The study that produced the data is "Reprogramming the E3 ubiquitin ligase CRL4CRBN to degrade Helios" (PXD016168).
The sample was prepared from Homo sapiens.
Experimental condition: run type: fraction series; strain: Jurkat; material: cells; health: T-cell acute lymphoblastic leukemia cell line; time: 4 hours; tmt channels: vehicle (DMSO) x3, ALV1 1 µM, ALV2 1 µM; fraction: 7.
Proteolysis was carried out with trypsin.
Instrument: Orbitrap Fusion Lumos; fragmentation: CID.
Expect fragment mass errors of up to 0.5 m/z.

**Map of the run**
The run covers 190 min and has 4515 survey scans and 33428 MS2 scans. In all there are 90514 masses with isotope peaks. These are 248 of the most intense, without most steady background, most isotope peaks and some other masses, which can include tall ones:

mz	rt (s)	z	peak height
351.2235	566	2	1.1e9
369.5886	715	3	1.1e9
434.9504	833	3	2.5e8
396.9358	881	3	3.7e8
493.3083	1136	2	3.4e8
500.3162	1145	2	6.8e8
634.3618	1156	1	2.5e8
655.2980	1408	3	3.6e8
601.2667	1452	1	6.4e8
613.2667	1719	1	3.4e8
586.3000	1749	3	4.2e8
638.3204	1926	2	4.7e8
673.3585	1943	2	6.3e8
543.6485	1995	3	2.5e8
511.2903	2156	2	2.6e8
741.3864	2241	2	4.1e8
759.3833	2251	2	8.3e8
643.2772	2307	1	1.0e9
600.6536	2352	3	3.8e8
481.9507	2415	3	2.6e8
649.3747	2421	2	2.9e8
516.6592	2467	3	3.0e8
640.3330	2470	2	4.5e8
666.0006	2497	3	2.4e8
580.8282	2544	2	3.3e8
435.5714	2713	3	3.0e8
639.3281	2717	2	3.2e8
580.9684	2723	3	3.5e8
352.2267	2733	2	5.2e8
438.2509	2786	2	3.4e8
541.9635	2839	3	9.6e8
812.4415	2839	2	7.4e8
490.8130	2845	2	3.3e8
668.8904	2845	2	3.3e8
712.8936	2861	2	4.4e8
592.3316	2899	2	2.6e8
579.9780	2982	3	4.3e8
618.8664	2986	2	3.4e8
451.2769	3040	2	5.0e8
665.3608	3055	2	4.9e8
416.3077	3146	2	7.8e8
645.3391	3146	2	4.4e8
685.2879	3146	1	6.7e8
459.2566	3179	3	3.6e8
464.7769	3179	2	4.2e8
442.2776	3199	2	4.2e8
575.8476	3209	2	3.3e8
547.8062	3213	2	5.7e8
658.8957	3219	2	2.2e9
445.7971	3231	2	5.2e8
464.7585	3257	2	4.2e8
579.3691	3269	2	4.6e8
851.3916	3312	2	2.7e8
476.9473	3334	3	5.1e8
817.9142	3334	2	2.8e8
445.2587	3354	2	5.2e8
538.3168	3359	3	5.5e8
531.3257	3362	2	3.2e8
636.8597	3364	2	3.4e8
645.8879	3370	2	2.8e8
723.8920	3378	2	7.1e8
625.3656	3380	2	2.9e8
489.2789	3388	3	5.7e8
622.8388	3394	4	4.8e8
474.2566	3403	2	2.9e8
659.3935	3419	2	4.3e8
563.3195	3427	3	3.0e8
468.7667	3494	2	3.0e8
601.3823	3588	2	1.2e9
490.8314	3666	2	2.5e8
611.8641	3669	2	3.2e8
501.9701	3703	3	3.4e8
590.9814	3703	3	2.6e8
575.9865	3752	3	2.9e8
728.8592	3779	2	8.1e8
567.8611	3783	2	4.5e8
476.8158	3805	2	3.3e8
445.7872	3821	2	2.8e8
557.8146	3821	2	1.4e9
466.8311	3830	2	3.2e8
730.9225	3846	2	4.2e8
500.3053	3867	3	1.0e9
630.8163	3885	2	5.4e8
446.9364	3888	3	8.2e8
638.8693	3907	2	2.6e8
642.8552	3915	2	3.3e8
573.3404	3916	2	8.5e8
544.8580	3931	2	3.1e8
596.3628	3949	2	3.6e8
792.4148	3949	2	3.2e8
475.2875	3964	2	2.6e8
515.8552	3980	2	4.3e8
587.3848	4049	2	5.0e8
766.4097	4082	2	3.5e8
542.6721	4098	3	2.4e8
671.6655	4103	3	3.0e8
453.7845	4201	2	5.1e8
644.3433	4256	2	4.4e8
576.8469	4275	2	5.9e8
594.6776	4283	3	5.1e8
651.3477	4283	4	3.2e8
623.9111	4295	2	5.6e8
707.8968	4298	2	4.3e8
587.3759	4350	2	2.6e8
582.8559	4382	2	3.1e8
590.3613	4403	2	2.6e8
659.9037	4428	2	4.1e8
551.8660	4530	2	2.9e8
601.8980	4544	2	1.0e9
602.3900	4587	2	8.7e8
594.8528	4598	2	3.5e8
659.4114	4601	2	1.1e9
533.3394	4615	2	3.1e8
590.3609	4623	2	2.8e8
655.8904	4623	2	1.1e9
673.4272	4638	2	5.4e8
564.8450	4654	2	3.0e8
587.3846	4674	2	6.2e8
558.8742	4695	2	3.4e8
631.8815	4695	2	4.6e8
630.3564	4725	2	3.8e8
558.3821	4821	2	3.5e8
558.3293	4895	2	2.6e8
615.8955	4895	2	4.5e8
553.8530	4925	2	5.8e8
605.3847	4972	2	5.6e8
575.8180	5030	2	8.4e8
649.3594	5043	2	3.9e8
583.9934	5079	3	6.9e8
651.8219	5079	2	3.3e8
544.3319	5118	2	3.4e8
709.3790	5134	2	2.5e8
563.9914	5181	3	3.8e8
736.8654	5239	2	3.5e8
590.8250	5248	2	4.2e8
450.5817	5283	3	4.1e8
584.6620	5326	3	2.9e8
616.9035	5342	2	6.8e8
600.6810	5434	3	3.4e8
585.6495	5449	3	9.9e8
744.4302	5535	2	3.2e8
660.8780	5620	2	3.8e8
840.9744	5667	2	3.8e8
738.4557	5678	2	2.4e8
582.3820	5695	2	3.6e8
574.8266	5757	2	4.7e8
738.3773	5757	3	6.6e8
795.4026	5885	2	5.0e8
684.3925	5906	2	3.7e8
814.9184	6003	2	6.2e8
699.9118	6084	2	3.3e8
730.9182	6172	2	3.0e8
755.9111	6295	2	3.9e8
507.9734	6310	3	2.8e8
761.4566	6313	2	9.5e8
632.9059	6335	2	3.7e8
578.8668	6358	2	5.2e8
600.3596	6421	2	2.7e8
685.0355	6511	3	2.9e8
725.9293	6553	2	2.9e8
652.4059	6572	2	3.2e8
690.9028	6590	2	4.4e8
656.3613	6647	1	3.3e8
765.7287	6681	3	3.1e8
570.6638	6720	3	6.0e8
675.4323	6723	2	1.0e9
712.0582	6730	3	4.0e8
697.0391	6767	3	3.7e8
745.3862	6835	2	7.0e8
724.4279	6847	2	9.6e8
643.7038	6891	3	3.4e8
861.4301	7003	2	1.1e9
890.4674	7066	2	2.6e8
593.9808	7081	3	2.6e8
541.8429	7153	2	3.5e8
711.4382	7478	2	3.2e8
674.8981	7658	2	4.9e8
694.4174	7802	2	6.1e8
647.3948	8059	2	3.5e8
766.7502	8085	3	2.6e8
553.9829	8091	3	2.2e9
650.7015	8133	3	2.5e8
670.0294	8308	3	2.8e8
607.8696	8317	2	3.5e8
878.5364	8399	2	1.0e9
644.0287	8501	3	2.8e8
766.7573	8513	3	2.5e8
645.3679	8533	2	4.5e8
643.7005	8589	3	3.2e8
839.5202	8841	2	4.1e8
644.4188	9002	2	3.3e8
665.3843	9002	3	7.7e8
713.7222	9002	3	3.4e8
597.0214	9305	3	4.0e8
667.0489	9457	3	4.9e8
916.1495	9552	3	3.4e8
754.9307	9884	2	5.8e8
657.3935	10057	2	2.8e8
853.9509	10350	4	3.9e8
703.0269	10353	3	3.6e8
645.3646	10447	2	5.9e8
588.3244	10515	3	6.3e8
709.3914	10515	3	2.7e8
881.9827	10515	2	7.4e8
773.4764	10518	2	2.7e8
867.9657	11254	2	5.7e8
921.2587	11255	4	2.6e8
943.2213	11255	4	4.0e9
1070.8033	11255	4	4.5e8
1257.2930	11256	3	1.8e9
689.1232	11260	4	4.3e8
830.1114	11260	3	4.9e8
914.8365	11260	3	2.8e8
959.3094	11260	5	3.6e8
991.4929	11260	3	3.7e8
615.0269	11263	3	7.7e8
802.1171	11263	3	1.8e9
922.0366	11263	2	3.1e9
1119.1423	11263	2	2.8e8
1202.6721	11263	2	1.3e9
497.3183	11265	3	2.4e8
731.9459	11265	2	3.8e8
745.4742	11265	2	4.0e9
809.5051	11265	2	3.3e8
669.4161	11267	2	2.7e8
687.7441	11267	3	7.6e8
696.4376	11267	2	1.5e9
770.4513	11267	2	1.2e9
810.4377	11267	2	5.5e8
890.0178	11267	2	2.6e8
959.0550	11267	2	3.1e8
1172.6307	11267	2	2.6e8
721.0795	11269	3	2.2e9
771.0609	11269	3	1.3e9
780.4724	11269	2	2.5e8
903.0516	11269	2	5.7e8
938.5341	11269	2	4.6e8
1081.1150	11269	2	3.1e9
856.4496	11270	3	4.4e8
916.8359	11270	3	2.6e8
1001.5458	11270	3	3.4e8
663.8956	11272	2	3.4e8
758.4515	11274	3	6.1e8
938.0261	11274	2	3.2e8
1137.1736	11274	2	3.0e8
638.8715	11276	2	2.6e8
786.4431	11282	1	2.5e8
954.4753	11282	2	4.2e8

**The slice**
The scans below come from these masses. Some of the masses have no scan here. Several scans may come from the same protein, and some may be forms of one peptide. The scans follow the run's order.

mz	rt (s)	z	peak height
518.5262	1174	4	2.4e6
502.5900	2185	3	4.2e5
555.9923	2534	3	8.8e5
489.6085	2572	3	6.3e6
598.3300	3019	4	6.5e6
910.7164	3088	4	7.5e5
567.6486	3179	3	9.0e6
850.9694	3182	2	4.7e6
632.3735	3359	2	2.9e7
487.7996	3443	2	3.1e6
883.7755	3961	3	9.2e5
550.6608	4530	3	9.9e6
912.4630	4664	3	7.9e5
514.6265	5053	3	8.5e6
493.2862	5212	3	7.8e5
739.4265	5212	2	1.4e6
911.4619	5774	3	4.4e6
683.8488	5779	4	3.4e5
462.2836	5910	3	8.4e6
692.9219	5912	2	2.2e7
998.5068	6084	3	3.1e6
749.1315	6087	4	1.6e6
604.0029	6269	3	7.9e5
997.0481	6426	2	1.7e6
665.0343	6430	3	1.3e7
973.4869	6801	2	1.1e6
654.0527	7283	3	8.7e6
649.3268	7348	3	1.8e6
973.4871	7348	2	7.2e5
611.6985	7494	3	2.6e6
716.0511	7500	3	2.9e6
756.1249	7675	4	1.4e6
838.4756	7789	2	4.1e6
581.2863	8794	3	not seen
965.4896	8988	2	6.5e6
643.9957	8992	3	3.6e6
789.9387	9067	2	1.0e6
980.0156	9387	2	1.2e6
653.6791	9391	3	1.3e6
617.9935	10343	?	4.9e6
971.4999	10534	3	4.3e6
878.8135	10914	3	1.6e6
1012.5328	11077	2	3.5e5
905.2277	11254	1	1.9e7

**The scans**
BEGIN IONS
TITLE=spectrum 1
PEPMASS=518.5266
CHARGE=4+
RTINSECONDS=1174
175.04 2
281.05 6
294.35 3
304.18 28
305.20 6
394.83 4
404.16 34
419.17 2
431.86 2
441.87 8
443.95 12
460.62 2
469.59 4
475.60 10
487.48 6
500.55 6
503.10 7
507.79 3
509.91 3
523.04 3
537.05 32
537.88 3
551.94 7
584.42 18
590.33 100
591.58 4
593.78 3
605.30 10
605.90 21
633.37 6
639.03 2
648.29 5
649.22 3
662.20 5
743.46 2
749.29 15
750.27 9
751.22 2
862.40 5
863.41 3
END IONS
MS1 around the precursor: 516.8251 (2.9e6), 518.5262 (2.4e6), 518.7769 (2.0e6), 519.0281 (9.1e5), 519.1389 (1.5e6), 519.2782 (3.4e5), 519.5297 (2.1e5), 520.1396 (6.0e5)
Top candidate: [TMT6plex]-K[TMT6plex]PSDSVHITNDDER
How sure: 0.99
Runners-up: none close
Matched peaks:
m/z 175.04: y1
m/z 294.35: b1 2+
m/z 304.18: y2
m/z 404.16: b7 3+
m/z 419.17: y3
m/z 431.86: y7 2+
m/z 443.95: b4 2+
m/z 475.60: b9 3+
m/z 487.48: b5 2+
m/z 537.05: b6 2+
m/z 590.33: b12 3+
m/z 605.30: b7 2+
m/z 648.29: y5
m/z 649.22: y5 M+1
m/z 662.20: b8 2+
m/z 749.29: y6
m/z 750.27: y6 M+1
m/z 862.40: y7
m/z 863.41: y7 M+1

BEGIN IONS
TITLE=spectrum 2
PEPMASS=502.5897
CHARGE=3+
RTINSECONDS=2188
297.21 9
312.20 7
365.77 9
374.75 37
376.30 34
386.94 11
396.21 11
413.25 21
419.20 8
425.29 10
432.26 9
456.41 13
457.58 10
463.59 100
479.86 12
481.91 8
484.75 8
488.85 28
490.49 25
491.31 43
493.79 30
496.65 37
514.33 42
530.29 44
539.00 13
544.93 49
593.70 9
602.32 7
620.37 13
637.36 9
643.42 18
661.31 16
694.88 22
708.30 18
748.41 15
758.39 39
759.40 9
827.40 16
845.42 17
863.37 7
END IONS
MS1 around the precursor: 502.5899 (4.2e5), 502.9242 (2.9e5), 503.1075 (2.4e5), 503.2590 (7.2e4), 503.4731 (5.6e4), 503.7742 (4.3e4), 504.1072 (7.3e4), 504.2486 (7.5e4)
Top candidate: [TMT6plex]-NADLDSFTTHR
How sure: 0.99
Runners-up: none close
Matched peaks:
m/z 312.20: y2
m/z 374.75: y6 2+
m/z 396.21: y3-NH3
m/z 413.25: y3
m/z 432.26: y7 2+
m/z 479.86: y8-H2O 2+
m/z 488.85: y8 2+
m/z 514.33: y4
m/z 530.29: b3
m/z 643.42: b4
m/z 661.31: y5
m/z 748.41: y6
m/z 758.39: b5
m/z 759.40: b5 M+1
m/z 827.40: b6-H2O
m/z 845.42: b6
m/z 863.37: y7

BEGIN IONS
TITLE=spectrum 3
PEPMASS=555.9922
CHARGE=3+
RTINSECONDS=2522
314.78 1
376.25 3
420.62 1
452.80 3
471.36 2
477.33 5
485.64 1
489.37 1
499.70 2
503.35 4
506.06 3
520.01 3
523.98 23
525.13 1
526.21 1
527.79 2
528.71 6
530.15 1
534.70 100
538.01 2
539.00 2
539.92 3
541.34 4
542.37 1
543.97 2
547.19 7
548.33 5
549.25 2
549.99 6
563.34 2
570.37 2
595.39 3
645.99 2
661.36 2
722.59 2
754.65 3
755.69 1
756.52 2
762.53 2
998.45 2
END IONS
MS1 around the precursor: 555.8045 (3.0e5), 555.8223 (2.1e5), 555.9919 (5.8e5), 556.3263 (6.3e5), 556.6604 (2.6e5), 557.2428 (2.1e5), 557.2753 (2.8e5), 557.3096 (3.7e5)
Top candidate: [TMT6plex]-RLEM[Oxidation]ETLATK[TMT6plex]
How sure: 0.99
Runners-up: none close
Matched peaks:
m/z 376.25: y1
m/z 452.80: b5 2+
m/z 477.33: y2
m/z 503.35: b6 2+
m/z 520.01: y7 2+
m/z 549.99: precursor-H2O 3+
m/z 595.39: b8 2+
m/z 645.99: b9 2+
m/z 661.36: y4
m/z 762.53: y5

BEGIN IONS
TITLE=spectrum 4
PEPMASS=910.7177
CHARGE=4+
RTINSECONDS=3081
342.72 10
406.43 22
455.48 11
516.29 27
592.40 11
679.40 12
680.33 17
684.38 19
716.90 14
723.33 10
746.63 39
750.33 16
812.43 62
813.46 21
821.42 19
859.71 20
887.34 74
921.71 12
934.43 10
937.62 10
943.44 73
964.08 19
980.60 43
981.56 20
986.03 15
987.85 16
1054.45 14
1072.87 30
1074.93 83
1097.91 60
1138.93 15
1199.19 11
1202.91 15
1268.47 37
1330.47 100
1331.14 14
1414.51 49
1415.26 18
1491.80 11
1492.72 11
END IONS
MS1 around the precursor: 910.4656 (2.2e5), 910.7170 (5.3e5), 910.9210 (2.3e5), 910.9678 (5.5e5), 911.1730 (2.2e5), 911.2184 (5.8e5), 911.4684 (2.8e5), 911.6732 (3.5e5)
Top candidate: [TMT6plex]-TGQPAQPAPSAQQPPRPPASPDEPSVAASSVGSSR at M+1
How sure: 0.85
Runners-up: none close
Matched peaks:
m/z 342.72: b5 2+
m/z 455.48: b7 2+
m/z 516.29: b3
m/z 592.40: y6
m/z 679.40: y7
m/z 684.38: b5
m/z 716.90: y22 3+
m/z 723.33: y15 2+
m/z 746.63: b13 2+
m/z 750.33: y8
m/z 812.43: b6
m/z 813.46: b6 M+1
m/z 821.42: y9
m/z 887.34: y27 3+
m/z 921.71: b16 2+
m/z 943.44: y29 3+
m/z 980.60: b8
m/z 981.56: b8 M+1
m/z 986.03: y30 3+
m/z 1054.45: b19 2+
m/z 1074.93: y22 2+
m/z 1097.91: b20 2+
m/z 1138.93: y23 2+
m/z 1202.91: y24 2+
m/z 1268.47: b23 2+
m/z 1330.47: y27 2+
m/z 1414.51: y29 2+
m/z 1491.80: b13
m/z 1492.72: b13 M+1

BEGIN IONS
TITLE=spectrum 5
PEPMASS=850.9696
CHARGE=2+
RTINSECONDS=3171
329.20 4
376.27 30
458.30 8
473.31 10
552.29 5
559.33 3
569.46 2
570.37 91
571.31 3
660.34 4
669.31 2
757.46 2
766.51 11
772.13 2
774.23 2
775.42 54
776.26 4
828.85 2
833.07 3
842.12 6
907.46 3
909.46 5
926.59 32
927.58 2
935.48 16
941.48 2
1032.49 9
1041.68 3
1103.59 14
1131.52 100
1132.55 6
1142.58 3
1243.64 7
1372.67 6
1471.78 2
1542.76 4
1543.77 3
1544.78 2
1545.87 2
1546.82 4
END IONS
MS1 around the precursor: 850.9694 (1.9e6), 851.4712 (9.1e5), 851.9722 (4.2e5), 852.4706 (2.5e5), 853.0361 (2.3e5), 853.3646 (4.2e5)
Top candidate: [TMT6plex]-VETTDC[Carbamidomethyl]PVPPK[TMT6plex]
How sure: 0.99
Runners-up: none close
Matched peaks:
m/z 329.20: b1
m/z 376.27: y1
m/z 458.30: b2
m/z 473.31: y2
m/z 552.29: y3-H2O
m/z 559.33: b3
m/z 570.37: y3
m/z 571.31: y3 M+1
m/z 660.34: b4
m/z 757.46: b5-H2O
m/z 766.51: y5
m/z 775.42: b5
m/z 776.26: b5 M+1
m/z 842.12: precursor-H2O 2+
m/z 907.46: a6
m/z 909.46: y6-NH3
m/z 926.59: y6
m/z 927.58: y6 M+1
m/z 935.48: b6
m/z 1032.49: b7
m/z 1041.68: y7
m/z 1103.59: a8
m/z 1131.52: b8
m/z 1132.55: b8 M+1
m/z 1142.58: y8
m/z 1243.64: y9
m/z 1372.67: y10

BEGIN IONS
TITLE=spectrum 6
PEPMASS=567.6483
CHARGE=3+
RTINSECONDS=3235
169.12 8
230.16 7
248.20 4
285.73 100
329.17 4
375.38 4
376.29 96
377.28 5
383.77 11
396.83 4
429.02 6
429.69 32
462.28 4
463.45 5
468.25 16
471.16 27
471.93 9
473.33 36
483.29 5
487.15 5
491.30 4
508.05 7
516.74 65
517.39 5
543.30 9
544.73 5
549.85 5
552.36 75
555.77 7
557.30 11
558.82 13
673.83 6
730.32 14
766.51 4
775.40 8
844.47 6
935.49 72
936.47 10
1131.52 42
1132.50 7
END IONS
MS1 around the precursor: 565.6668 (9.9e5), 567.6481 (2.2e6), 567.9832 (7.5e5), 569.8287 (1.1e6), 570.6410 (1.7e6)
Same neutral mass as scan 5, at another charge. The peaks in common include that scan's b1, b5, b6, b8, y1, y2 and y5.
Top candidate: [TMT6plex]-VETTDC[Carbamidomethyl]PVPPK[TMT6plex]
How sure: 0.99
Runners-up: none close
Matched peaks:
m/z 285.73: y3 2+
m/z 329.17: b1
m/z 376.29: y1
m/z 377.28: y1 M+1
m/z 383.77: y5 2+
m/z 468.25: b6 2+
m/z 473.33: y2
m/z 516.74: b7 2+
m/z 552.36: y3-H2O
m/z 557.30: b8-H2O 2+
m/z 766.51: y5
m/z 775.40: b5
m/z 935.49: b6
m/z 936.47: b6 M+1
m/z 1131.52: b8
m/z 1132.50: b8 M+1

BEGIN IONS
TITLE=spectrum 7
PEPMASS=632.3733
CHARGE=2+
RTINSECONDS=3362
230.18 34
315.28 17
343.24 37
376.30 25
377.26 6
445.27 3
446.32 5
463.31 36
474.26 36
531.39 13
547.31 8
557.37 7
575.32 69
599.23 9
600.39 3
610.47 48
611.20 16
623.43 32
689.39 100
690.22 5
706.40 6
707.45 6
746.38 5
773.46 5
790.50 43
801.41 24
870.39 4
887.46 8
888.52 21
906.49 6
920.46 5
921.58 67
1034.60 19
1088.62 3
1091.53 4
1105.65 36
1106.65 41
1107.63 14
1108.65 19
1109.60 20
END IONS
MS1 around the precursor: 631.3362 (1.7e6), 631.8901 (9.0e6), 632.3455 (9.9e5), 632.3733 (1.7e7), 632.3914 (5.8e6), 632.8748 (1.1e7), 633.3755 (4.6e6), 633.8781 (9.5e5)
Top candidate: [TMT6plex]-LMTPESK[TMT6plex]
How sure: 0.85
Runners-up: none close
Matched peaks:
m/z 315.28: a1
m/z 343.24: b1
m/z 376.30: y1
m/z 377.26: y1 M+1
m/z 445.27: y2-H2O
m/z 463.31: y2
m/z 474.26: b2
m/z 547.31: a3
m/z 557.37: b3-H2O
m/z 575.32: b3
m/z 623.43: precursor-H2O 2+
m/z 689.39: y4
m/z 690.22: y4 M+1
m/z 790.50: y5
m/z 801.41: b5
m/z 870.39: b6-H2O
m/z 888.52: b6
m/z 921.58: y6

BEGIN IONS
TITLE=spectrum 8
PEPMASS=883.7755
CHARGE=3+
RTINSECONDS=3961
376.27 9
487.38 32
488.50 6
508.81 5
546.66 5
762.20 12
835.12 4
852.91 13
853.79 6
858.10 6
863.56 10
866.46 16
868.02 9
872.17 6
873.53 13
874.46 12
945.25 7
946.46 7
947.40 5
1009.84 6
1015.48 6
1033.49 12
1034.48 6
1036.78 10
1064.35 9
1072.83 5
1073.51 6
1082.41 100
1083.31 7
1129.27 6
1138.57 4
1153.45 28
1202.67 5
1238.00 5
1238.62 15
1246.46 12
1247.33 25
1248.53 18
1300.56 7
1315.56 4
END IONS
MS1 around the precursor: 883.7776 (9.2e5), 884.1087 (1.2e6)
Top candidate: [TMT6plex]-DC[Carbamidomethyl]QELASISVGSGSRPSSDLQAR
How sure: 0.90
Runners-up: none close
Matched peaks:
m/z 487.38: y4
m/z 488.50: y4 M+1
m/z 762.20: b4
m/z 852.91: y17 2+
m/z 873.53: y8
m/z 946.46: b6
m/z 947.40: b6 M+1
m/z 1033.49: b7
m/z 1034.48: b7 M+1
m/z 1082.41: b19 2+
m/z 1138.57: b20 2+
m/z 1153.45: y22 2+
m/z 1202.67: b21 2+
m/z 1238.00: b22 2+
m/z 1300.56: y13-NH3
m/z 1315.56: b10-NH3

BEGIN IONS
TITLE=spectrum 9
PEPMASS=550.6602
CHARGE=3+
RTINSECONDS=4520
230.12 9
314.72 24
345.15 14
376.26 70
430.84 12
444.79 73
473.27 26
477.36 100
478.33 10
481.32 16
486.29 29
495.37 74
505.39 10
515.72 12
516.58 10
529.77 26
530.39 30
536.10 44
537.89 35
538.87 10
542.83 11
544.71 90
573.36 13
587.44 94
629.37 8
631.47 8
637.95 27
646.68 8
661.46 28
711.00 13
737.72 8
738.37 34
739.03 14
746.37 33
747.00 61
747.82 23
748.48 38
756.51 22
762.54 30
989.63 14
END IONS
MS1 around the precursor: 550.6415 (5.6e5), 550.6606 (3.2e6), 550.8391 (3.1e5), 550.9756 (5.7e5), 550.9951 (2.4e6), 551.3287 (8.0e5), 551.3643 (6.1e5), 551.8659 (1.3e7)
Against scan 3, the neutral mass is about 16.00 Da lighter. Shared peaks include scan 3's y1, y2, y4 and y5. Shifted by that mass, divided by the ion's charge: that scan's b5 2+ to 444.79, b6 2+ to 495.37, b8 2+ to 587.44, b9 2+ to 637.95.
Top candidate: [TMT6plex]-RLEMETLATK[TMT6plex]
How sure: 0.99
Runners-up: none close
Matched peaks:
m/z 314.72: b3 2+
m/z 376.26: y1
m/z 444.79: b5 2+
m/z 477.36: y2
m/z 478.33: y2 M+1
m/z 481.32: b2-H2O
m/z 486.29: b6-H2O 2+
m/z 495.37: b6 2+
m/z 530.39: y3-H2O
m/z 542.83: b7-H2O 2+
m/z 544.71: precursor-H2O 3+
m/z 587.44: b8 2+
m/z 637.95: b9 2+
m/z 661.46: y4
m/z 762.54: y5
m/z 989.63: b6

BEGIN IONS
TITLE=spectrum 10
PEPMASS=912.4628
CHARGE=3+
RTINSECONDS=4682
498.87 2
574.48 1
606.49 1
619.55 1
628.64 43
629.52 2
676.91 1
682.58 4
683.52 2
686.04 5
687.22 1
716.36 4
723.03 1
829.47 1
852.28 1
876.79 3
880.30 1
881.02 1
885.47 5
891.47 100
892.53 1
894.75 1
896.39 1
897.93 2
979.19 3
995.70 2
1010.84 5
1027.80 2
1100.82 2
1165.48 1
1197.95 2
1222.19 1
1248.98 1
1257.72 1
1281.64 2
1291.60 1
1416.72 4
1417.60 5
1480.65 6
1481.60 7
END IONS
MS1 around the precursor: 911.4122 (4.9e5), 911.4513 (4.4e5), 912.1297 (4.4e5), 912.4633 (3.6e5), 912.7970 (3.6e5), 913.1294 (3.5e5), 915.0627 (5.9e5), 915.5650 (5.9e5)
Top candidate: [TMT6plex]-LEEDINSSM[Oxidation]TN[Deamidated]STAASRPPVTLR
How sure: 0.75
Runners-up: [TMT6plex]-LEEDIN[Deamidated]SSM[Oxidation]TNSTAASRPPVTLR 0.10
The fragments leave the site open.
Matched peaks for the first candidate:
m/z 628.64: y12 2+
m/z 682.58: y6
m/z 683.52: y6 M+1
m/z 686.04: y13 2+
m/z 716.36: b4
m/z 1010.84: y19 2+
m/z 1480.65: b11
m/z 1481.60: b11 M+1

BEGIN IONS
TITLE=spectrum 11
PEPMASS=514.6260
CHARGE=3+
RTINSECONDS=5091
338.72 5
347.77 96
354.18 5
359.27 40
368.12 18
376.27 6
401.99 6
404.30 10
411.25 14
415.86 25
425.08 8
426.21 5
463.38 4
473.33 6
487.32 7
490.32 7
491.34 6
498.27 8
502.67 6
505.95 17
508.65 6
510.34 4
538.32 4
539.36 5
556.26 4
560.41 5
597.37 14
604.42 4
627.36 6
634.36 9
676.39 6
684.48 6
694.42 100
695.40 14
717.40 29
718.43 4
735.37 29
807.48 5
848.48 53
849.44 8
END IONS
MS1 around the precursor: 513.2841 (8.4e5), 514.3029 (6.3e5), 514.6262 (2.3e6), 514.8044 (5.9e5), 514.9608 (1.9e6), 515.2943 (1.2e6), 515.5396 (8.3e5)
Top candidate: [TMT6plex]-EQFTLPSVVHR
How sure: 0.99
Runners-up: none close
Matched peaks:
m/z 347.77: y6 2+
m/z 359.27: b1
m/z 404.30: y7 2+
m/z 411.25: y3
m/z 415.86: b5-H2O 2+
m/z 425.08: b5 2+
m/z 473.33: b6 2+
m/z 487.32: b2
m/z 510.34: y4
m/z 597.37: y5
m/z 634.36: b3
m/z 684.48: b10 2+
m/z 694.42: y6
m/z 695.40: y6 M+1
m/z 717.40: b4-H2O
m/z 735.37: b4
m/z 807.48: y7
m/z 848.48: b5
m/z 849.44: b5 M+1

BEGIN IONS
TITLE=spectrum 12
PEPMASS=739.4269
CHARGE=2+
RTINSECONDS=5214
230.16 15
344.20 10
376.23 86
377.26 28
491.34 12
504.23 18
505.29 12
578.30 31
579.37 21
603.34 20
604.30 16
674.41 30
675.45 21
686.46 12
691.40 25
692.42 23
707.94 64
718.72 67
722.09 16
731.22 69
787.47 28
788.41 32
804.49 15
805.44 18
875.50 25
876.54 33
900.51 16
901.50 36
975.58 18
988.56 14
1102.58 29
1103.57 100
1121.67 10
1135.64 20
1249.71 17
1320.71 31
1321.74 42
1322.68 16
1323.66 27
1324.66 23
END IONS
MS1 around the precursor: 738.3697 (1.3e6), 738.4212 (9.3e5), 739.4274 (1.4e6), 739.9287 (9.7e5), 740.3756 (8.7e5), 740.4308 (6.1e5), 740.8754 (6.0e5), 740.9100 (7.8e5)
Top candidate: [TMT6plex]-NC[Carbamidomethyl]VALLSDK[TMT6plex]
How sure: 0.99
Runners-up: none close
Matched peaks:
m/z 344.20: b1
m/z 376.23: y1
m/z 377.26: y1 M+1
m/z 491.34: y2
m/z 504.23: b2
m/z 578.30: y3
m/z 603.34: b3
m/z 674.41: b4 or y4-NH3
m/z 691.40: y4
m/z 731.22: precursor-NH3 2+
m/z 787.47: b5 or y5-NH3
m/z 804.49: y5
m/z 875.50: y6
m/z 900.51: b6
m/z 1102.58: b8

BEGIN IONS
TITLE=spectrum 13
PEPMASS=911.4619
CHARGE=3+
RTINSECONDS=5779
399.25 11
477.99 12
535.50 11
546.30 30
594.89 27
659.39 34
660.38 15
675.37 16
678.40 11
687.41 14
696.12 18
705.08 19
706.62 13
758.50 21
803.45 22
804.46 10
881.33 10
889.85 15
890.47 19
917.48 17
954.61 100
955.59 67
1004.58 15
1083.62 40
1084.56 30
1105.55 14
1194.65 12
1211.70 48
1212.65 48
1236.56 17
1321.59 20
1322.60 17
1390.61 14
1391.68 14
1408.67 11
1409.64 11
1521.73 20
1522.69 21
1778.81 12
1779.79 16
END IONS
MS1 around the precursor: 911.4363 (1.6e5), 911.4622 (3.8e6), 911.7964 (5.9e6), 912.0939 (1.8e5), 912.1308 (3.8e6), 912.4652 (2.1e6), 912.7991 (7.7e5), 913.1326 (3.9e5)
Top candidate: [TMT6plex]-QTSEGANSTTDSIQEPVVLFHSR
How sure: 0.99
Runners-up: none close
Matched peaks:
m/z 399.25: y3
m/z 477.99: y8 2+
m/z 546.30: y4 or b3
m/z 659.39: y5
m/z 660.38: y5 M+1
m/z 675.37: b4
m/z 696.12: b12-H2O 2+
m/z 705.08: b12 2+
m/z 706.62: y12 2+
m/z 758.50: y6
m/z 803.45: b6
m/z 804.46: b6 M+1
m/z 889.85: b15 2+
m/z 917.48: b7
m/z 954.61: y8
m/z 955.59: y8 M+1
m/z 1004.58: b8
m/z 1083.62: y9
m/z 1084.56: y9 M+1
m/z 1105.55: b9
m/z 1194.65: y10-NH3
m/z 1211.70: y10
m/z 1236.56: b21 2+
m/z 1321.59: b11
m/z 1322.60: b11 M+1
m/z 1390.61: b12-H2O
m/z 1391.68: b12-H2O M+1
m/z 1408.67: b12
m/z 1409.64: b12 M+1
m/z 1521.73: b13
m/z 1522.69: b13 M+1
m/z 1778.81: b15
m/z 1779.79: b15 M+1

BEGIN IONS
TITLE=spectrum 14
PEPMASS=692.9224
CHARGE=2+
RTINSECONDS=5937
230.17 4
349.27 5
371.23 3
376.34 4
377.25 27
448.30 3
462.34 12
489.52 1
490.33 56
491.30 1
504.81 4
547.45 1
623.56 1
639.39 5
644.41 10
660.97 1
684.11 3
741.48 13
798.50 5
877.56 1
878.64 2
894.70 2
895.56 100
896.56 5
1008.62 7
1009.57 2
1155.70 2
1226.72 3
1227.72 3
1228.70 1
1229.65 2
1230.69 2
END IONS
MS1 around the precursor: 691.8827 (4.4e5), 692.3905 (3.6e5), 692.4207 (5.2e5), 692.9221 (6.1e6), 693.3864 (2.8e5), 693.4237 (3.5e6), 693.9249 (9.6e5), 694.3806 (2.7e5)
Top candidate: [TMT6plex]-FIPGPPGNK[TMT6plex]
How sure: 0.99
Runners-up: none close
Matched peaks:
m/z 349.27: a1
m/z 371.23: y5 2+
m/z 376.34: y1
m/z 377.25: b1
m/z 448.30: y7 2+
m/z 462.34: a2
m/z 490.33: y2 or b2
m/z 504.81: y8 2+
m/z 547.45: y3
m/z 644.41: y4 or b4
m/z 684.11: precursor-H2O 2+
m/z 741.48: y5 or b5
m/z 798.50: y6
m/z 895.56: y7
m/z 896.56: y7 M+1
m/z 1008.62: y8
m/z 1009.57: b8

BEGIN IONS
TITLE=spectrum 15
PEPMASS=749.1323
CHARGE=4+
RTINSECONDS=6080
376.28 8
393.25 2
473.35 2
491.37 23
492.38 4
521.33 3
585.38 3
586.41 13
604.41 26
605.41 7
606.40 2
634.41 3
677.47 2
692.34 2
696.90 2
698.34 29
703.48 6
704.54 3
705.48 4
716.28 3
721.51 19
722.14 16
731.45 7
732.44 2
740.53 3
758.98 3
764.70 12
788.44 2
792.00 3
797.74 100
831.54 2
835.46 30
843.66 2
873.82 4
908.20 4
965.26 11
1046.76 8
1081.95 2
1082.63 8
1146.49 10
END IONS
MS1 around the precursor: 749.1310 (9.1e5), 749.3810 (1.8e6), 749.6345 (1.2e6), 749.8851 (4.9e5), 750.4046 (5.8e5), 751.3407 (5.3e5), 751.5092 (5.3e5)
Top candidate: [TMT6plex]-AIYNSGQDHVQNEENYAQVLDK[TMT6plex]
How sure: 0.99
Runners-up: none close
Matched peaks:
m/z 376.28: y1
m/z 473.35: y2-H2O
m/z 491.37: y2
m/z 492.38: y2 M+1
m/z 586.41: y3-H2O
m/z 604.41: y3
m/z 605.41: y3 M+1
m/z 703.48: y4
m/z 704.54: y4 M+1
m/z 722.14: b11 2+
m/z 831.54: y5
m/z 835.46: b6
m/z 843.66: b13 2+
m/z 965.26: b15 2+
m/z 1081.95: b17 2+
m/z 1146.49: b18 2+

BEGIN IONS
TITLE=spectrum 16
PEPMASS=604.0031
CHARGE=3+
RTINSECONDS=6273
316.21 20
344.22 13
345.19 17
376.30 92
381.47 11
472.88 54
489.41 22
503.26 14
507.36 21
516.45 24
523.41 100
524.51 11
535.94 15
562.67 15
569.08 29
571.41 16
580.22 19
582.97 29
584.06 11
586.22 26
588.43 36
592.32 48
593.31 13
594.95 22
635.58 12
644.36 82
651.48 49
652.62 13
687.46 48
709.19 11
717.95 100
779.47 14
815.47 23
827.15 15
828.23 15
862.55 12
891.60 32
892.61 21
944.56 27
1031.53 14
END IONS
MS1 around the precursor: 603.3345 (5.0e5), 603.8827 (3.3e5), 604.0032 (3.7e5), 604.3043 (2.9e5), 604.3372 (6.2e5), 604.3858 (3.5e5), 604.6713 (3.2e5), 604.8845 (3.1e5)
Top candidate: [TMT6plex]-NMLVQESQQFK[TMT6plex]
How sure: 0.99
Runners-up: none close
Matched peaks:
m/z 316.21: a1
m/z 344.22: b1
m/z 376.30: y1
m/z 472.88: b6 2+
m/z 489.41: y6-H2O 2+
m/z 507.36: b7-H2O 2+
m/z 516.45: b7 2+
m/z 523.41: y2
m/z 524.51: y2 M+1
m/z 562.67: y7 2+
m/z 571.41: b8-H2O 2+ or b3-NH3
m/z 580.22: b8 2+
m/z 588.43: b3
m/z 635.58: b9-H2O 2+
m/z 644.36: b9 2+
m/z 651.48: y3
m/z 652.62: y3 M+1
m/z 687.46: b4
m/z 717.95: b10 2+
m/z 779.47: y4
m/z 815.47: b5
m/z 944.56: b6
m/z 1031.53: b7

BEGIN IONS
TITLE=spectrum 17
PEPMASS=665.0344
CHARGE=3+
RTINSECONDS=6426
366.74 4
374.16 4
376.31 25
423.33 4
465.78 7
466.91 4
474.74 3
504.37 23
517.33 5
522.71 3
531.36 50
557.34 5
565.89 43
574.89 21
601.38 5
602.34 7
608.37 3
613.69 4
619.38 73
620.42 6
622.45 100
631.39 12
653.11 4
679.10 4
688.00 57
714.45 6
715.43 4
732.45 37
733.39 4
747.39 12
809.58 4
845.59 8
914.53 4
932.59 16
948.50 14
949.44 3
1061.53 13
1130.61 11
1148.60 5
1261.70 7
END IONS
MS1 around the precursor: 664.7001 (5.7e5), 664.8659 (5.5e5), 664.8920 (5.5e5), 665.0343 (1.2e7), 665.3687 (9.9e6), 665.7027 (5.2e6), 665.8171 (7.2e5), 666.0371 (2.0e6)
Top candidate: [TMT6plex]-SDDTVSNISLIDQK[TMT6plex]
How sure: 0.99
Runners-up: none close
Matched peaks:
m/z 366.74: y4 2+
m/z 376.31: y1
m/z 423.33: y5 2+
m/z 465.78: b7-H2O 2+
m/z 474.74: b7 2+
m/z 504.37: y2
m/z 531.36: b8 2+
m/z 565.89: b9-H2O 2+
m/z 574.89: b9 2+
m/z 601.38: y3-H2O
m/z 602.34: y3-NH3
m/z 619.38: y3
m/z 620.42: y3 M+1
m/z 622.45: b10-H2O 2+
m/z 631.39: b10 2+
m/z 688.00: b11 2+
m/z 714.45: y4-H2O
m/z 732.45: y4
m/z 733.39: y4 M+1
m/z 747.39: b5
m/z 809.58: b13 2+
m/z 845.59: y5
m/z 914.53: y6-H2O
m/z 932.59: y6
m/z 948.50: b7
m/z 949.44: b7 M+1
m/z 1061.53: b8
m/z 1130.61: b9-H2O
m/z 1148.60: b9
m/z 1261.70: b10

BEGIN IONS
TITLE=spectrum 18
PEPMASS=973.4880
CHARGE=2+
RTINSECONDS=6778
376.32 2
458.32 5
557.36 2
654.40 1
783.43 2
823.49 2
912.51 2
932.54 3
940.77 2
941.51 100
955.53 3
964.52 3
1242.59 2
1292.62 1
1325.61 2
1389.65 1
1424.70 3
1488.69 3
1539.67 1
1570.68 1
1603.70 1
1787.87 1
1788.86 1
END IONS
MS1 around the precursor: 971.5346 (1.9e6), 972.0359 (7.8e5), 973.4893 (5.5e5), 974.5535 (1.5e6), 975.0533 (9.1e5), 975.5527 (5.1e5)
Top candidate: [TMT6plex]-IDVM[Oxidation]GGSEEEFMK[TMT6plex]
How sure: 0.90
Runners-up: none close
Matched peaks:
m/z 376.32: y1
m/z 458.32: b2
m/z 557.36: b3
m/z 654.40: y3
m/z 783.43: y4
m/z 912.51: y5
m/z 964.52: precursor-H2O 2+
m/z 1242.59: y9
m/z 1292.62: b10
m/z 1389.65: y10
m/z 1488.69: y11
m/z 1570.68: b12
m/z 1603.70: y12

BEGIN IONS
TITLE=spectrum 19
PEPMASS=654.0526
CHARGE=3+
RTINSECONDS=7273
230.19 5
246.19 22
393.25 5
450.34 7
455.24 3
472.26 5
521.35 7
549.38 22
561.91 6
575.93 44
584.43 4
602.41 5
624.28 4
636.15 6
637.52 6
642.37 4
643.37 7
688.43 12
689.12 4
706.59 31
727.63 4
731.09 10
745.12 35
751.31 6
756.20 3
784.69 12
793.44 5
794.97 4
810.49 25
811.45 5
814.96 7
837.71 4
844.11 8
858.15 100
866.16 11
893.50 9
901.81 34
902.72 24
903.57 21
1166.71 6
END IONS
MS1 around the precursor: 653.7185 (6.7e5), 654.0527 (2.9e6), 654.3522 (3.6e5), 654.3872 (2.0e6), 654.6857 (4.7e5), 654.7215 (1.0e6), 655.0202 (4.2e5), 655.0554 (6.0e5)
Top candidate: [TMT6plex]-YGVPFK[TMT6plex]PQIPEAR
How sure: 0.99
Runners-up: none close
Matched peaks:
m/z 246.19: y2
m/z 393.25: b1
m/z 450.34: b2
m/z 455.24: y4-NH3
m/z 472.26: y4
m/z 521.35: a3
m/z 549.38: b3
m/z 575.93: b6 2+
m/z 584.43: y8 2+
m/z 624.28: b7 2+
m/z 688.43: b8 2+
m/z 706.59: y10 2+
m/z 745.12: b9 2+
m/z 756.20: y11 2+
m/z 784.69: y12 2+ or b10-H2O 2+
m/z 810.49: y7
m/z 811.45: y7 M+1
m/z 858.15: b11 2+
m/z 893.50: b12 2+

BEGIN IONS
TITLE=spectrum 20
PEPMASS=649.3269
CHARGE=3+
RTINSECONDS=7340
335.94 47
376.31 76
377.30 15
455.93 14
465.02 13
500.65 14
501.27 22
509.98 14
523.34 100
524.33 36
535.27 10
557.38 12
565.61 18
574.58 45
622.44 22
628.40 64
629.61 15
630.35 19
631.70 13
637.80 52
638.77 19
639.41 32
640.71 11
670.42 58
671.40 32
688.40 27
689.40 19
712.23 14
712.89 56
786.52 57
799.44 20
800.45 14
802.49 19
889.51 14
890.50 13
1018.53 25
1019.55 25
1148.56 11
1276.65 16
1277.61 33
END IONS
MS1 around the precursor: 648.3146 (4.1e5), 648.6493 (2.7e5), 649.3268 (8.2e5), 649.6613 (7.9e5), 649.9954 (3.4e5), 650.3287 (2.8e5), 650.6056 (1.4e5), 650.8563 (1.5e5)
Top candidate: [TMT6plex]-IDVMGGSEEEFM[Oxidation]K[TMT6plex]
How sure: 0.99
Runners-up: none close
Matched peaks:
m/z 335.94: y3 2+
m/z 376.31: y1
m/z 377.30: y1 M+1
m/z 465.02: y5 2+
m/z 509.98: b8 2+
m/z 523.34: y2
m/z 524.33: y2 M+1
m/z 557.38: b3
m/z 574.58: b9 2+
m/z 670.42: y3
m/z 671.40: y3 M+1
m/z 688.40: b4
m/z 712.23: b11 2+
m/z 799.44: y4
m/z 802.49: b6 or y12 2+
m/z 889.51: b7
m/z 1018.53: b8
m/z 1276.65: b10

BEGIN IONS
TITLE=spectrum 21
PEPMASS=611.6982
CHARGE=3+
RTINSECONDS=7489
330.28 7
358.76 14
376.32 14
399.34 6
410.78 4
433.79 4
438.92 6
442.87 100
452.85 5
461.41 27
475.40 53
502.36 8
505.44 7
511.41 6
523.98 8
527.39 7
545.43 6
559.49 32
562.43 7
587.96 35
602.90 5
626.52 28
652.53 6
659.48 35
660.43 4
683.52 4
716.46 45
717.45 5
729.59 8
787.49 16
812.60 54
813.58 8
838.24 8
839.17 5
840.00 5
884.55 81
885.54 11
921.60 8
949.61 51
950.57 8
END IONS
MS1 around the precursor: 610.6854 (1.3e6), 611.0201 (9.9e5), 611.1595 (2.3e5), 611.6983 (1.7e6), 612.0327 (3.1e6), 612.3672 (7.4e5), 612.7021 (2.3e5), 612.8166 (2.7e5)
Top candidate: [TMT6plex]-ALLVWHPAGPGEK[TMT6plex]
How sure: 0.99
Runners-up: none close
Matched peaks:
m/z 330.28: y4 2+
m/z 358.76: y5 2+
m/z 376.32: y1
m/z 433.79: y7-H2O 2+
m/z 442.87: y7 2+
m/z 475.40: b6 2+
m/z 502.36: y8-H2O 2+
m/z 505.44: y2
m/z 511.41: y8 2+
m/z 523.98: b7 2+
m/z 527.39: b3
m/z 545.43: y3-NH3
m/z 559.49: b8 2+
m/z 562.43: y3
m/z 587.96: b9 2+
m/z 626.52: b4
m/z 659.48: y4
m/z 660.43: y4 M+1
m/z 716.46: y5
m/z 717.45: y5 M+1
m/z 729.59: b12 2+
m/z 787.49: y6
m/z 812.60: b5
m/z 813.58: b5 M+1
m/z 884.55: y7
m/z 885.54: y7 M+1
m/z 921.60: a6
m/z 949.61: b6
m/z 950.57: b6 M+1

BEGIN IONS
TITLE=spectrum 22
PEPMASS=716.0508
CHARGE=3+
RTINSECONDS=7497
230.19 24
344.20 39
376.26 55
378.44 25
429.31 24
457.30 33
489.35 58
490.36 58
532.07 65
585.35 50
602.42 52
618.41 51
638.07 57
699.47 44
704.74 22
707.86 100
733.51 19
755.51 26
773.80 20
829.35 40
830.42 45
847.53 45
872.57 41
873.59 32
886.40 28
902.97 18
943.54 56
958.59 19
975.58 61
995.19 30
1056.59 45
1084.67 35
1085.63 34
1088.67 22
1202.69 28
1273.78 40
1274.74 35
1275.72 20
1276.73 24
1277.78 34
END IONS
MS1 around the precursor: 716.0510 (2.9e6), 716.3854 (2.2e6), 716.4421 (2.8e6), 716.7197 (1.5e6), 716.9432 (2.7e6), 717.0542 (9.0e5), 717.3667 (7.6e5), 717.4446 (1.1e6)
Top candidate: [TMT6plex]-LIESLSPDFC[Carbamidomethyl]HQNK[TMT6plex]
How sure: 0.99
Runners-up: none close
Matched peaks:
m/z 376.26: y1
m/z 378.44: y4 2+
m/z 490.36: y2
m/z 585.35: b3
m/z 618.41: y3
m/z 638.07: y8 2+
m/z 755.51: y4
m/z 829.35: b12 2+
m/z 872.57: b6
m/z 886.40: b13 2+
m/z 1084.67: b8

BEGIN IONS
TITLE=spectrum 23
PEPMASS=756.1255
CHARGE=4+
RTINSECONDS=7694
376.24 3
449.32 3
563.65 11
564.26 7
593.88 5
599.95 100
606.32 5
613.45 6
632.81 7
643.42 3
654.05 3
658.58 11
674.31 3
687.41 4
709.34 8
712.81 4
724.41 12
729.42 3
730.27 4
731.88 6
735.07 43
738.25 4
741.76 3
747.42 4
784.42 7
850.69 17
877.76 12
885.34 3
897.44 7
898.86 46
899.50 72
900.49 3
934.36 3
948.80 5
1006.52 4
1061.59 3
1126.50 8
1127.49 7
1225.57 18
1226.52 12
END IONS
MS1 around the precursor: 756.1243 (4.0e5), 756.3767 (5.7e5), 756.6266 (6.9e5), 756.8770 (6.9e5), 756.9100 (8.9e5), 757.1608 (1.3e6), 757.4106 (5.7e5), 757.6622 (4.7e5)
Top candidate: [TMT6plex]-FC[Carbamidomethyl]SC[Carbamidomethyl]INDVPPQYFQHLDHTGK[TMT6plex]
How sure: 0.90
Runners-up: none close
Matched peaks:
m/z 376.24: y1
m/z 563.65: b7 2+
m/z 599.95: y13 3+
m/z 606.32: b3-H2O
m/z 784.42: b4
m/z 850.69: y12 2+
m/z 897.44: b5
m/z 898.86: y13 2+
m/z 899.50: y6
m/z 900.49: y6 M+1
m/z 948.80: y14 2+
m/z 1126.50: b7
m/z 1127.49: b7 M+1
m/z 1225.57: b8
m/z 1226.52: b8 M+1

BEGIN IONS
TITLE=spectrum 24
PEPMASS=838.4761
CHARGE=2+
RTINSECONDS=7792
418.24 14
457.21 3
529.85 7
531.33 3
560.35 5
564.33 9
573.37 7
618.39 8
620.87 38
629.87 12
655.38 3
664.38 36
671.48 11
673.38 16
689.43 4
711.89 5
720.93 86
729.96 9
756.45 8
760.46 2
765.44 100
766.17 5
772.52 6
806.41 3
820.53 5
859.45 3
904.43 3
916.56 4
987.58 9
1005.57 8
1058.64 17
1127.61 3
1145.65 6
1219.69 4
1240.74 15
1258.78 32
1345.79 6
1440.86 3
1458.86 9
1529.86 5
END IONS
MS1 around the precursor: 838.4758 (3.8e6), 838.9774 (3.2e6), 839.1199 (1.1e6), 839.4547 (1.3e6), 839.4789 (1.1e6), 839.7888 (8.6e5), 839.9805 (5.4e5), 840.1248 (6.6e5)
Top candidate: [TMT6plex]-QVTITGSAASISLAQ
How sure: 0.99
Runners-up: none close
Matched peaks:
m/z 418.24: y4
m/z 457.21: b2
m/z 531.33: y5
m/z 618.39: y6
m/z 671.48: b4
m/z 689.43: y7
m/z 760.46: y8
m/z 772.52: b5
m/z 904.43: y10
m/z 916.56: b7
m/z 987.58: b8
m/z 1005.57: y11
m/z 1058.64: b9
m/z 1127.61: b10-H2O
m/z 1145.65: b10
m/z 1219.69: y13
m/z 1240.74: b11-H2O
m/z 1258.78: b11
m/z 1345.79: b12
m/z 1440.86: b13-H2O
m/z 1458.86: b13
m/z 1529.86: b14

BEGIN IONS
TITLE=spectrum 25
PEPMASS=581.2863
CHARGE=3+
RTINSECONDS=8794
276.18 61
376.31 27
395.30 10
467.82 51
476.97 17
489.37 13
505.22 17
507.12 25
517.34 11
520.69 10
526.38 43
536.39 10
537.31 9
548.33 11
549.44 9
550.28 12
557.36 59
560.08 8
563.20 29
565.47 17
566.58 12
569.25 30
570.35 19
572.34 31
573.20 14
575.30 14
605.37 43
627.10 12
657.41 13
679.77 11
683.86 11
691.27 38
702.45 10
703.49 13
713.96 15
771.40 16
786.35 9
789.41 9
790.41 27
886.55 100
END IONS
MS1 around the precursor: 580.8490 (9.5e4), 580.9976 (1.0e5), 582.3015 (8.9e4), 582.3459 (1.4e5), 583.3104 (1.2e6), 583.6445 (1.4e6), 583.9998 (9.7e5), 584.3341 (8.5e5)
Top candidate: [TMT6plex]-SLSGGASYVDFLC[Carbamidomethyl]H
How sure: 0.85
Runners-up: none close
Matched peaks:
m/z 395.30: b7 2+
m/z 467.82: b8-H2O 2+
m/z 476.97: b8 2+
m/z 489.37: a3
m/z 517.34: b3
m/z 520.69: y8 2+
m/z 526.38: b9 2+
m/z 691.27: y5
m/z 702.45: b6
m/z 789.41: b7
m/z 790.41: y6

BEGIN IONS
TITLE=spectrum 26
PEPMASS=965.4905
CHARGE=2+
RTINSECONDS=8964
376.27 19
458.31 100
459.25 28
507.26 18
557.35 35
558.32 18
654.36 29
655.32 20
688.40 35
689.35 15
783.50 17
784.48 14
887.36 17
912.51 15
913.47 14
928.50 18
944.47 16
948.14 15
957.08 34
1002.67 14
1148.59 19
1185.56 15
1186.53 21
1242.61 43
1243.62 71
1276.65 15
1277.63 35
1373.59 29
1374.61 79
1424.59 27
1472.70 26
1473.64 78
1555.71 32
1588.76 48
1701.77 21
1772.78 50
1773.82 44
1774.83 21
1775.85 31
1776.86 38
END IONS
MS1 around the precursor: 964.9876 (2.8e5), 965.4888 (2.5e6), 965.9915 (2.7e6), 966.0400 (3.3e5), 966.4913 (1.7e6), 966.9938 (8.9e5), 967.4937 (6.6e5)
Compared with scan 20, the neutral mass is about 15.99 Da lighter. The peaks in common include scan 20's b3, b4, b10 and y1. Shifted by that mass: scan 20's y2 to 507.26, y3 to 654.36, y4 to 783.50.
Top candidate: [TMT6plex]-IDVMGGSEEEFMK[TMT6plex]
How sure: 0.99
Runners-up: none close
Matched peaks:
m/z 376.27: y1
m/z 458.31: b2
m/z 459.25: b2 M+1
m/z 507.26: y2
m/z 557.35: b3
m/z 654.36: y3
m/z 688.40: b4
m/z 689.35: b4 M+1
m/z 783.50: y4
m/z 912.51: y5
m/z 1185.56: y8
m/z 1242.61: y9
m/z 1276.65: b10
m/z 1373.59: y10
m/z 1472.70: y11

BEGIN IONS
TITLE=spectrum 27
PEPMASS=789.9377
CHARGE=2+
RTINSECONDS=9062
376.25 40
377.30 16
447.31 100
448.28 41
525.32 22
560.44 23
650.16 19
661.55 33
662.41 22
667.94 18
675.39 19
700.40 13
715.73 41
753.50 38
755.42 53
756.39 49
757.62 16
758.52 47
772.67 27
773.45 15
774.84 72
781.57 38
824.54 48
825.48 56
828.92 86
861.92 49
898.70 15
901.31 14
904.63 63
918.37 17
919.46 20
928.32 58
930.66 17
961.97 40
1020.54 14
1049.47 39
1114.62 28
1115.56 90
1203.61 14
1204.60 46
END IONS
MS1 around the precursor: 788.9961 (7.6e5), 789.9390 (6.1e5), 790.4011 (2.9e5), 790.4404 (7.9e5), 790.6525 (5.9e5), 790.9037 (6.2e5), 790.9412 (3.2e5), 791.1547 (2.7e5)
Top candidate: unknown

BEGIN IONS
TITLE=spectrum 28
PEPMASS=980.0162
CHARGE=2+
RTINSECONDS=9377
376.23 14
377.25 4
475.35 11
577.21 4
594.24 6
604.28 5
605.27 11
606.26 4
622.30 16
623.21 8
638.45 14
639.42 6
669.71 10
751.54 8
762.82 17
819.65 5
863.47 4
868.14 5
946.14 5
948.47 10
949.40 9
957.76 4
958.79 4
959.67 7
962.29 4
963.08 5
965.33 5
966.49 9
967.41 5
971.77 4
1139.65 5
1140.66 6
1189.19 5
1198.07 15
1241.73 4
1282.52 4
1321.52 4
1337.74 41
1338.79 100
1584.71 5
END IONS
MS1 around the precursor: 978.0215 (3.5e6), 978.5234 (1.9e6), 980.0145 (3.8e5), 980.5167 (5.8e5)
Top candidate: AYSNWPTYPQLYVK[TMT6plex]
How sure: 0.99
Runners-up: none close
Matched peaks:
m/z 376.23: y1
m/z 377.25: y1 M+1
m/z 475.35: y2
m/z 594.24: a5
m/z 604.28: b5-H2O
m/z 605.27: b5-NH3
m/z 606.26: b5-NH3 M+1
m/z 622.30: b5
m/z 623.21: b5 M+1
m/z 638.45: y3
m/z 639.42: y3 M+1
m/z 669.71: y9 2+
m/z 751.54: y4
m/z 762.82: y10 2+
m/z 819.65: y11 2+
m/z 959.67: y6-NH3
m/z 965.33: b8-H2O
m/z 966.49: b8-NH3
m/z 967.41: b8-NH3 M+1
m/z 1139.65: y7
m/z 1321.52: b11
m/z 1337.74: y9

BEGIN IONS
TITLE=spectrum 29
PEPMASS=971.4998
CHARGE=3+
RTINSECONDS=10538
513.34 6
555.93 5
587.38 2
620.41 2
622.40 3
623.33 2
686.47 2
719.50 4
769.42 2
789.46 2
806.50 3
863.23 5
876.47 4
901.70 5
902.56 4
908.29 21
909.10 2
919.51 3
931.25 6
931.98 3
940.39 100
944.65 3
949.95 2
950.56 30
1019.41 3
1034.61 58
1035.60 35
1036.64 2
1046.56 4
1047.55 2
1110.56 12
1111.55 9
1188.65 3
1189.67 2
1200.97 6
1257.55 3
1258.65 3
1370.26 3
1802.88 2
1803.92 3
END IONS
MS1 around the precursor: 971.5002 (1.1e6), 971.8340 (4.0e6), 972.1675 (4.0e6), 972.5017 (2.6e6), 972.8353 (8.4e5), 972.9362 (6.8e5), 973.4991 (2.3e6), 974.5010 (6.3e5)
Top candidate: [TMT6plex]-AAFTVSLDPGPLEQFPHSM[Oxidation]EPQLR
How sure: 0.90
Runners-up: none close
Matched peaks:
m/z 513.34: y4
m/z 555.93: y9 2+
m/z 620.41: b4
m/z 719.50: b5
m/z 789.46: y6
m/z 806.50: b6
m/z 863.23: y14 2+
m/z 876.47: y7
m/z 919.51: b7
m/z 940.39: y16 2+
m/z 950.56: b16 2+
m/z 1034.61: b8
m/z 1035.60: b8 M+1
m/z 1110.56: y9
m/z 1111.55: y9 M+1
m/z 1188.65: b10
m/z 1189.67: b10 M+1
m/z 1257.55: y10
m/z 1258.65: y10 M+1
m/z 1802.88: b15

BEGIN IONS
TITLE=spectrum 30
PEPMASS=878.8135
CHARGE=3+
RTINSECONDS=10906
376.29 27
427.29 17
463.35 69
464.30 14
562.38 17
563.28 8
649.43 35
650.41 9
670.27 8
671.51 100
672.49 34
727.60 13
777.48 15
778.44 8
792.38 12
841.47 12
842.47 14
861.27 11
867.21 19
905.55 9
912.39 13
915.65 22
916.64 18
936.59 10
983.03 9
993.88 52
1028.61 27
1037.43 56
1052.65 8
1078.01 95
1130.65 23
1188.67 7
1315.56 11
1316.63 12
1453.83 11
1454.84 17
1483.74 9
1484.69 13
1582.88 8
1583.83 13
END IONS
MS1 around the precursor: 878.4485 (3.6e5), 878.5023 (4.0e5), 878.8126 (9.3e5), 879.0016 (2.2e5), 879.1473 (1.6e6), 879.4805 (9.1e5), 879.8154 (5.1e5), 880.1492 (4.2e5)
Top candidate: [TMT6plex]-ISQIPPASAMDIEFQQSVSK[TMT6plex]
How sure: 0.99
Runners-up: none close
Matched peaks:
m/z 376.29: y1
m/z 463.35: y2
m/z 464.30: y2 M+1
m/z 562.38: y3
m/z 563.28: y3 M+1
m/z 649.43: y4
m/z 650.41: y4 M+1
m/z 671.51: b4
m/z 672.49: b4 M+1
m/z 727.60: b12 2+
m/z 777.48: y5
m/z 778.44: y5 M+1
m/z 792.38: b13 2+
m/z 905.55: y6
m/z 936.59: b7
m/z 993.88: b16 2+
m/z 1037.43: b17 2+
m/z 1052.65: y7
m/z 1453.83: b12
m/z 1582.88: b13

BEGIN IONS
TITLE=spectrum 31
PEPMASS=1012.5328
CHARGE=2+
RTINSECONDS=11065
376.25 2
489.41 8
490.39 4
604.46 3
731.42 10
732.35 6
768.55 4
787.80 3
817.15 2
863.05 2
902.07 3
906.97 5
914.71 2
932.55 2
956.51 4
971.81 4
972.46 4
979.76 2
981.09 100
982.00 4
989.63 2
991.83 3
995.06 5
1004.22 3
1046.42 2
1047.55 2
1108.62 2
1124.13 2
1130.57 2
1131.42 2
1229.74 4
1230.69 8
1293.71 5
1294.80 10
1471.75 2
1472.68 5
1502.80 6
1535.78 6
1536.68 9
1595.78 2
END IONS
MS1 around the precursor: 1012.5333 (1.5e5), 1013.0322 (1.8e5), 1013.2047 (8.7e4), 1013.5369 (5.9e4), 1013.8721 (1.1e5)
Top candidate: unknown

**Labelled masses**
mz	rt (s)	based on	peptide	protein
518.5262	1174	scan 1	[TMT6plex]-K[TMT6plex]PSDSVHITNDDER	SMCHD1
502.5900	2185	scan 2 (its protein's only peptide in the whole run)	[TMT6plex]-NADLDSFTTHR	FBXW8 (rests on one peptide)
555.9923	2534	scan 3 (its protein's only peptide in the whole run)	[TMT6plex]-RLEM[Oxidation]ETLATK[TMT6plex]	KIF14 (rests on one peptide)
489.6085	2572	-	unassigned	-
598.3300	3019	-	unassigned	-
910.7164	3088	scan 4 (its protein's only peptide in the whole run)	[TMT6plex]-TGQPAQPAPSAQQPPRPPASPDEPSVAASSVGSSR at M+1	MTCL2 (rests on one peptide)
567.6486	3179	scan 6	[TMT6plex]-VETTDC[Carbamidomethyl]PVPPK[TMT6plex]	SMCHD1
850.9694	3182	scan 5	[TMT6plex]-VETTDC[Carbamidomethyl]PVPPK[TMT6plex]	SMCHD1
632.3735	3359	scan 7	[TMT6plex]-LMTPESK[TMT6plex]	ECHDC1
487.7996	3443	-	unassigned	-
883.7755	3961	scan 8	[TMT6plex]-DC[Carbamidomethyl]QELASISVGSGSRPSSDLQAR	SPEN
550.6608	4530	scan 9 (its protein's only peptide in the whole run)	[TMT6plex]-RLEMETLATK[TMT6plex]	KIF14 (rests on one peptide)
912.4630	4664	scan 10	[TMT6plex]-LEEDINSSM[Oxidation]TN[Deamidated]STAASRPPVTLR (site uncertain)	PCBP1
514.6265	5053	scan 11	[TMT6plex]-EQFTLPSVVHR	SPEN
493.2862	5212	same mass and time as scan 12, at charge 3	[TMT6plex]-NC[Carbamidomethyl]VALLSDK[TMT6plex]	ZNF654
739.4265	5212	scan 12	[TMT6plex]-NC[Carbamidomethyl]VALLSDK[TMT6plex]	ZNF654
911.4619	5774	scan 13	[TMT6plex]-QTSEGANSTTDSIQEPVVLFHSR	SPEN
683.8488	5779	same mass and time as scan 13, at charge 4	[TMT6plex]-QTSEGANSTTDSIQEPVVLFHSR	SPEN
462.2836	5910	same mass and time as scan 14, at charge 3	[TMT6plex]-FIPGPPGNK[TMT6plex]	SMCHD1
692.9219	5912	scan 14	[TMT6plex]-FIPGPPGNK[TMT6plex]	SMCHD1
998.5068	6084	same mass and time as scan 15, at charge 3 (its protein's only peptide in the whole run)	[TMT6plex]-AIYNSGQDHVQNEENYAQVLDK[TMT6plex]	ASAP1 (rests on one peptide)
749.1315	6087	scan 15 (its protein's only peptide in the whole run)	[TMT6plex]-AIYNSGQDHVQNEENYAQVLDK[TMT6plex]	ASAP1 (rests on one peptide)
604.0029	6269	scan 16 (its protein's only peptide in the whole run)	[TMT6plex]-NMLVQESQQFK[TMT6plex]	MTCL2 (rests on one peptide)
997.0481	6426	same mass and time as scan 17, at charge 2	[TMT6plex]-SDDTVSNISLIDQK[TMT6plex]	ZNF654
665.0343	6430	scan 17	[TMT6plex]-SDDTVSNISLIDQK[TMT6plex]	ZNF654
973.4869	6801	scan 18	[TMT6plex]-IDVM[Oxidation]GGSEEEFMK[TMT6plex]	HAUS6
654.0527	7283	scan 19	[TMT6plex]-YGVPFK[TMT6plex]PQIPEAR	TPX2
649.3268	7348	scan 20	[TMT6plex]-IDVMGGSEEEFM[Oxidation]K[TMT6plex]	HAUS6
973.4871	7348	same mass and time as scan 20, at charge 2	[TMT6plex]-IDVMGGSEEEFM[Oxidation]K[TMT6plex]	HAUS6
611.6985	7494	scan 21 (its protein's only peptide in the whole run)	[TMT6plex]-ALLVWHPAGPGEK[TMT6plex]	MAP1S (rests on one peptide)
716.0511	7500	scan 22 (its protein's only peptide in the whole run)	[TMT6plex]-LIESLSPDFC[Carbamidomethyl]HQNK[TMT6plex]	WDCP (rests on one peptide)
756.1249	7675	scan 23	[TMT6plex]-FC[Carbamidomethyl]SC[Carbamidomethyl]INDVPPQYFQHLDHTGK[TMT6plex]	SEC24C
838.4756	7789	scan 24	[TMT6plex]-QVTITGSAASISLAQ	PCBP1 (or a close relative)
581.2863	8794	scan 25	[TMT6plex]-SLSGGASYVDFLC[Carbamidomethyl]H	SEC24C
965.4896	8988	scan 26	[TMT6plex]-IDVMGGSEEEFMK[TMT6plex]	HAUS6
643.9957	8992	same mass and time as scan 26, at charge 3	[TMT6plex]-IDVMGGSEEEFMK[TMT6plex]	HAUS6
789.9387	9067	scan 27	unassigned	-
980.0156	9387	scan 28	AYSNWPTYPQLYVK[TMT6plex]	GLRX3
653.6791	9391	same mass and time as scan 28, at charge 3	AYSNWPTYPQLYVK[TMT6plex]	GLRX3
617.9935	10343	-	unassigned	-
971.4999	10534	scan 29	[TMT6plex]-AAFTVSLDPGPLEQFPHSM[Oxidation]EPQLR	MRTO4
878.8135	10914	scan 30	[TMT6plex]-ISQIPPASAMDIEFQQSVSK[TMT6plex]	SPEN
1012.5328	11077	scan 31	unassigned	-
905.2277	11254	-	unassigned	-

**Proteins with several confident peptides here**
- Scans 1, 5, 6 and 14: 3 peptides of Structural maintenance of chromosomes flexible hinge domain-containing protein 1 (SMCHD1, A6NHR9). These scans cover residues 291-304, 1224-1232 and 1977-1987 of its 2005 residues.
- Scans 4 and 16: 2 peptides of Microtubule cross-linking factor 2 (MTCL2, O94964). These scans cover residues 156-190 and 896-906 of its 1661 residues.
- Scans 8, 11, 13 and 30: 4 peptides of Msx2-interacting protein (SPEN, Q96T58). These scans cover residues 207-217, 1065-1087, 1564-1586 and 2834-2853 of its 3664 residues.
- Scans 10 and 24: 2 peptides of Poly(rC)-binding protein 1 (PCBP1, Q15365). These scans cover residues 79-101 and 326-340 of its 356 residues. 1 of the peptides could also come from a close relative.
- Scans 12 and 17: 2 peptides of Zinc finger protein 654 (ZNF654, Q8IZM8). These scans cover residues 460-468 and 946-959 of its 1128 residues.
- Scans 23 and 25: 2 peptides of Protein transport protein Sec24C (SEC24C, P53992). These scans cover residues 449-469 and 1071-1084 of its 1094 residues.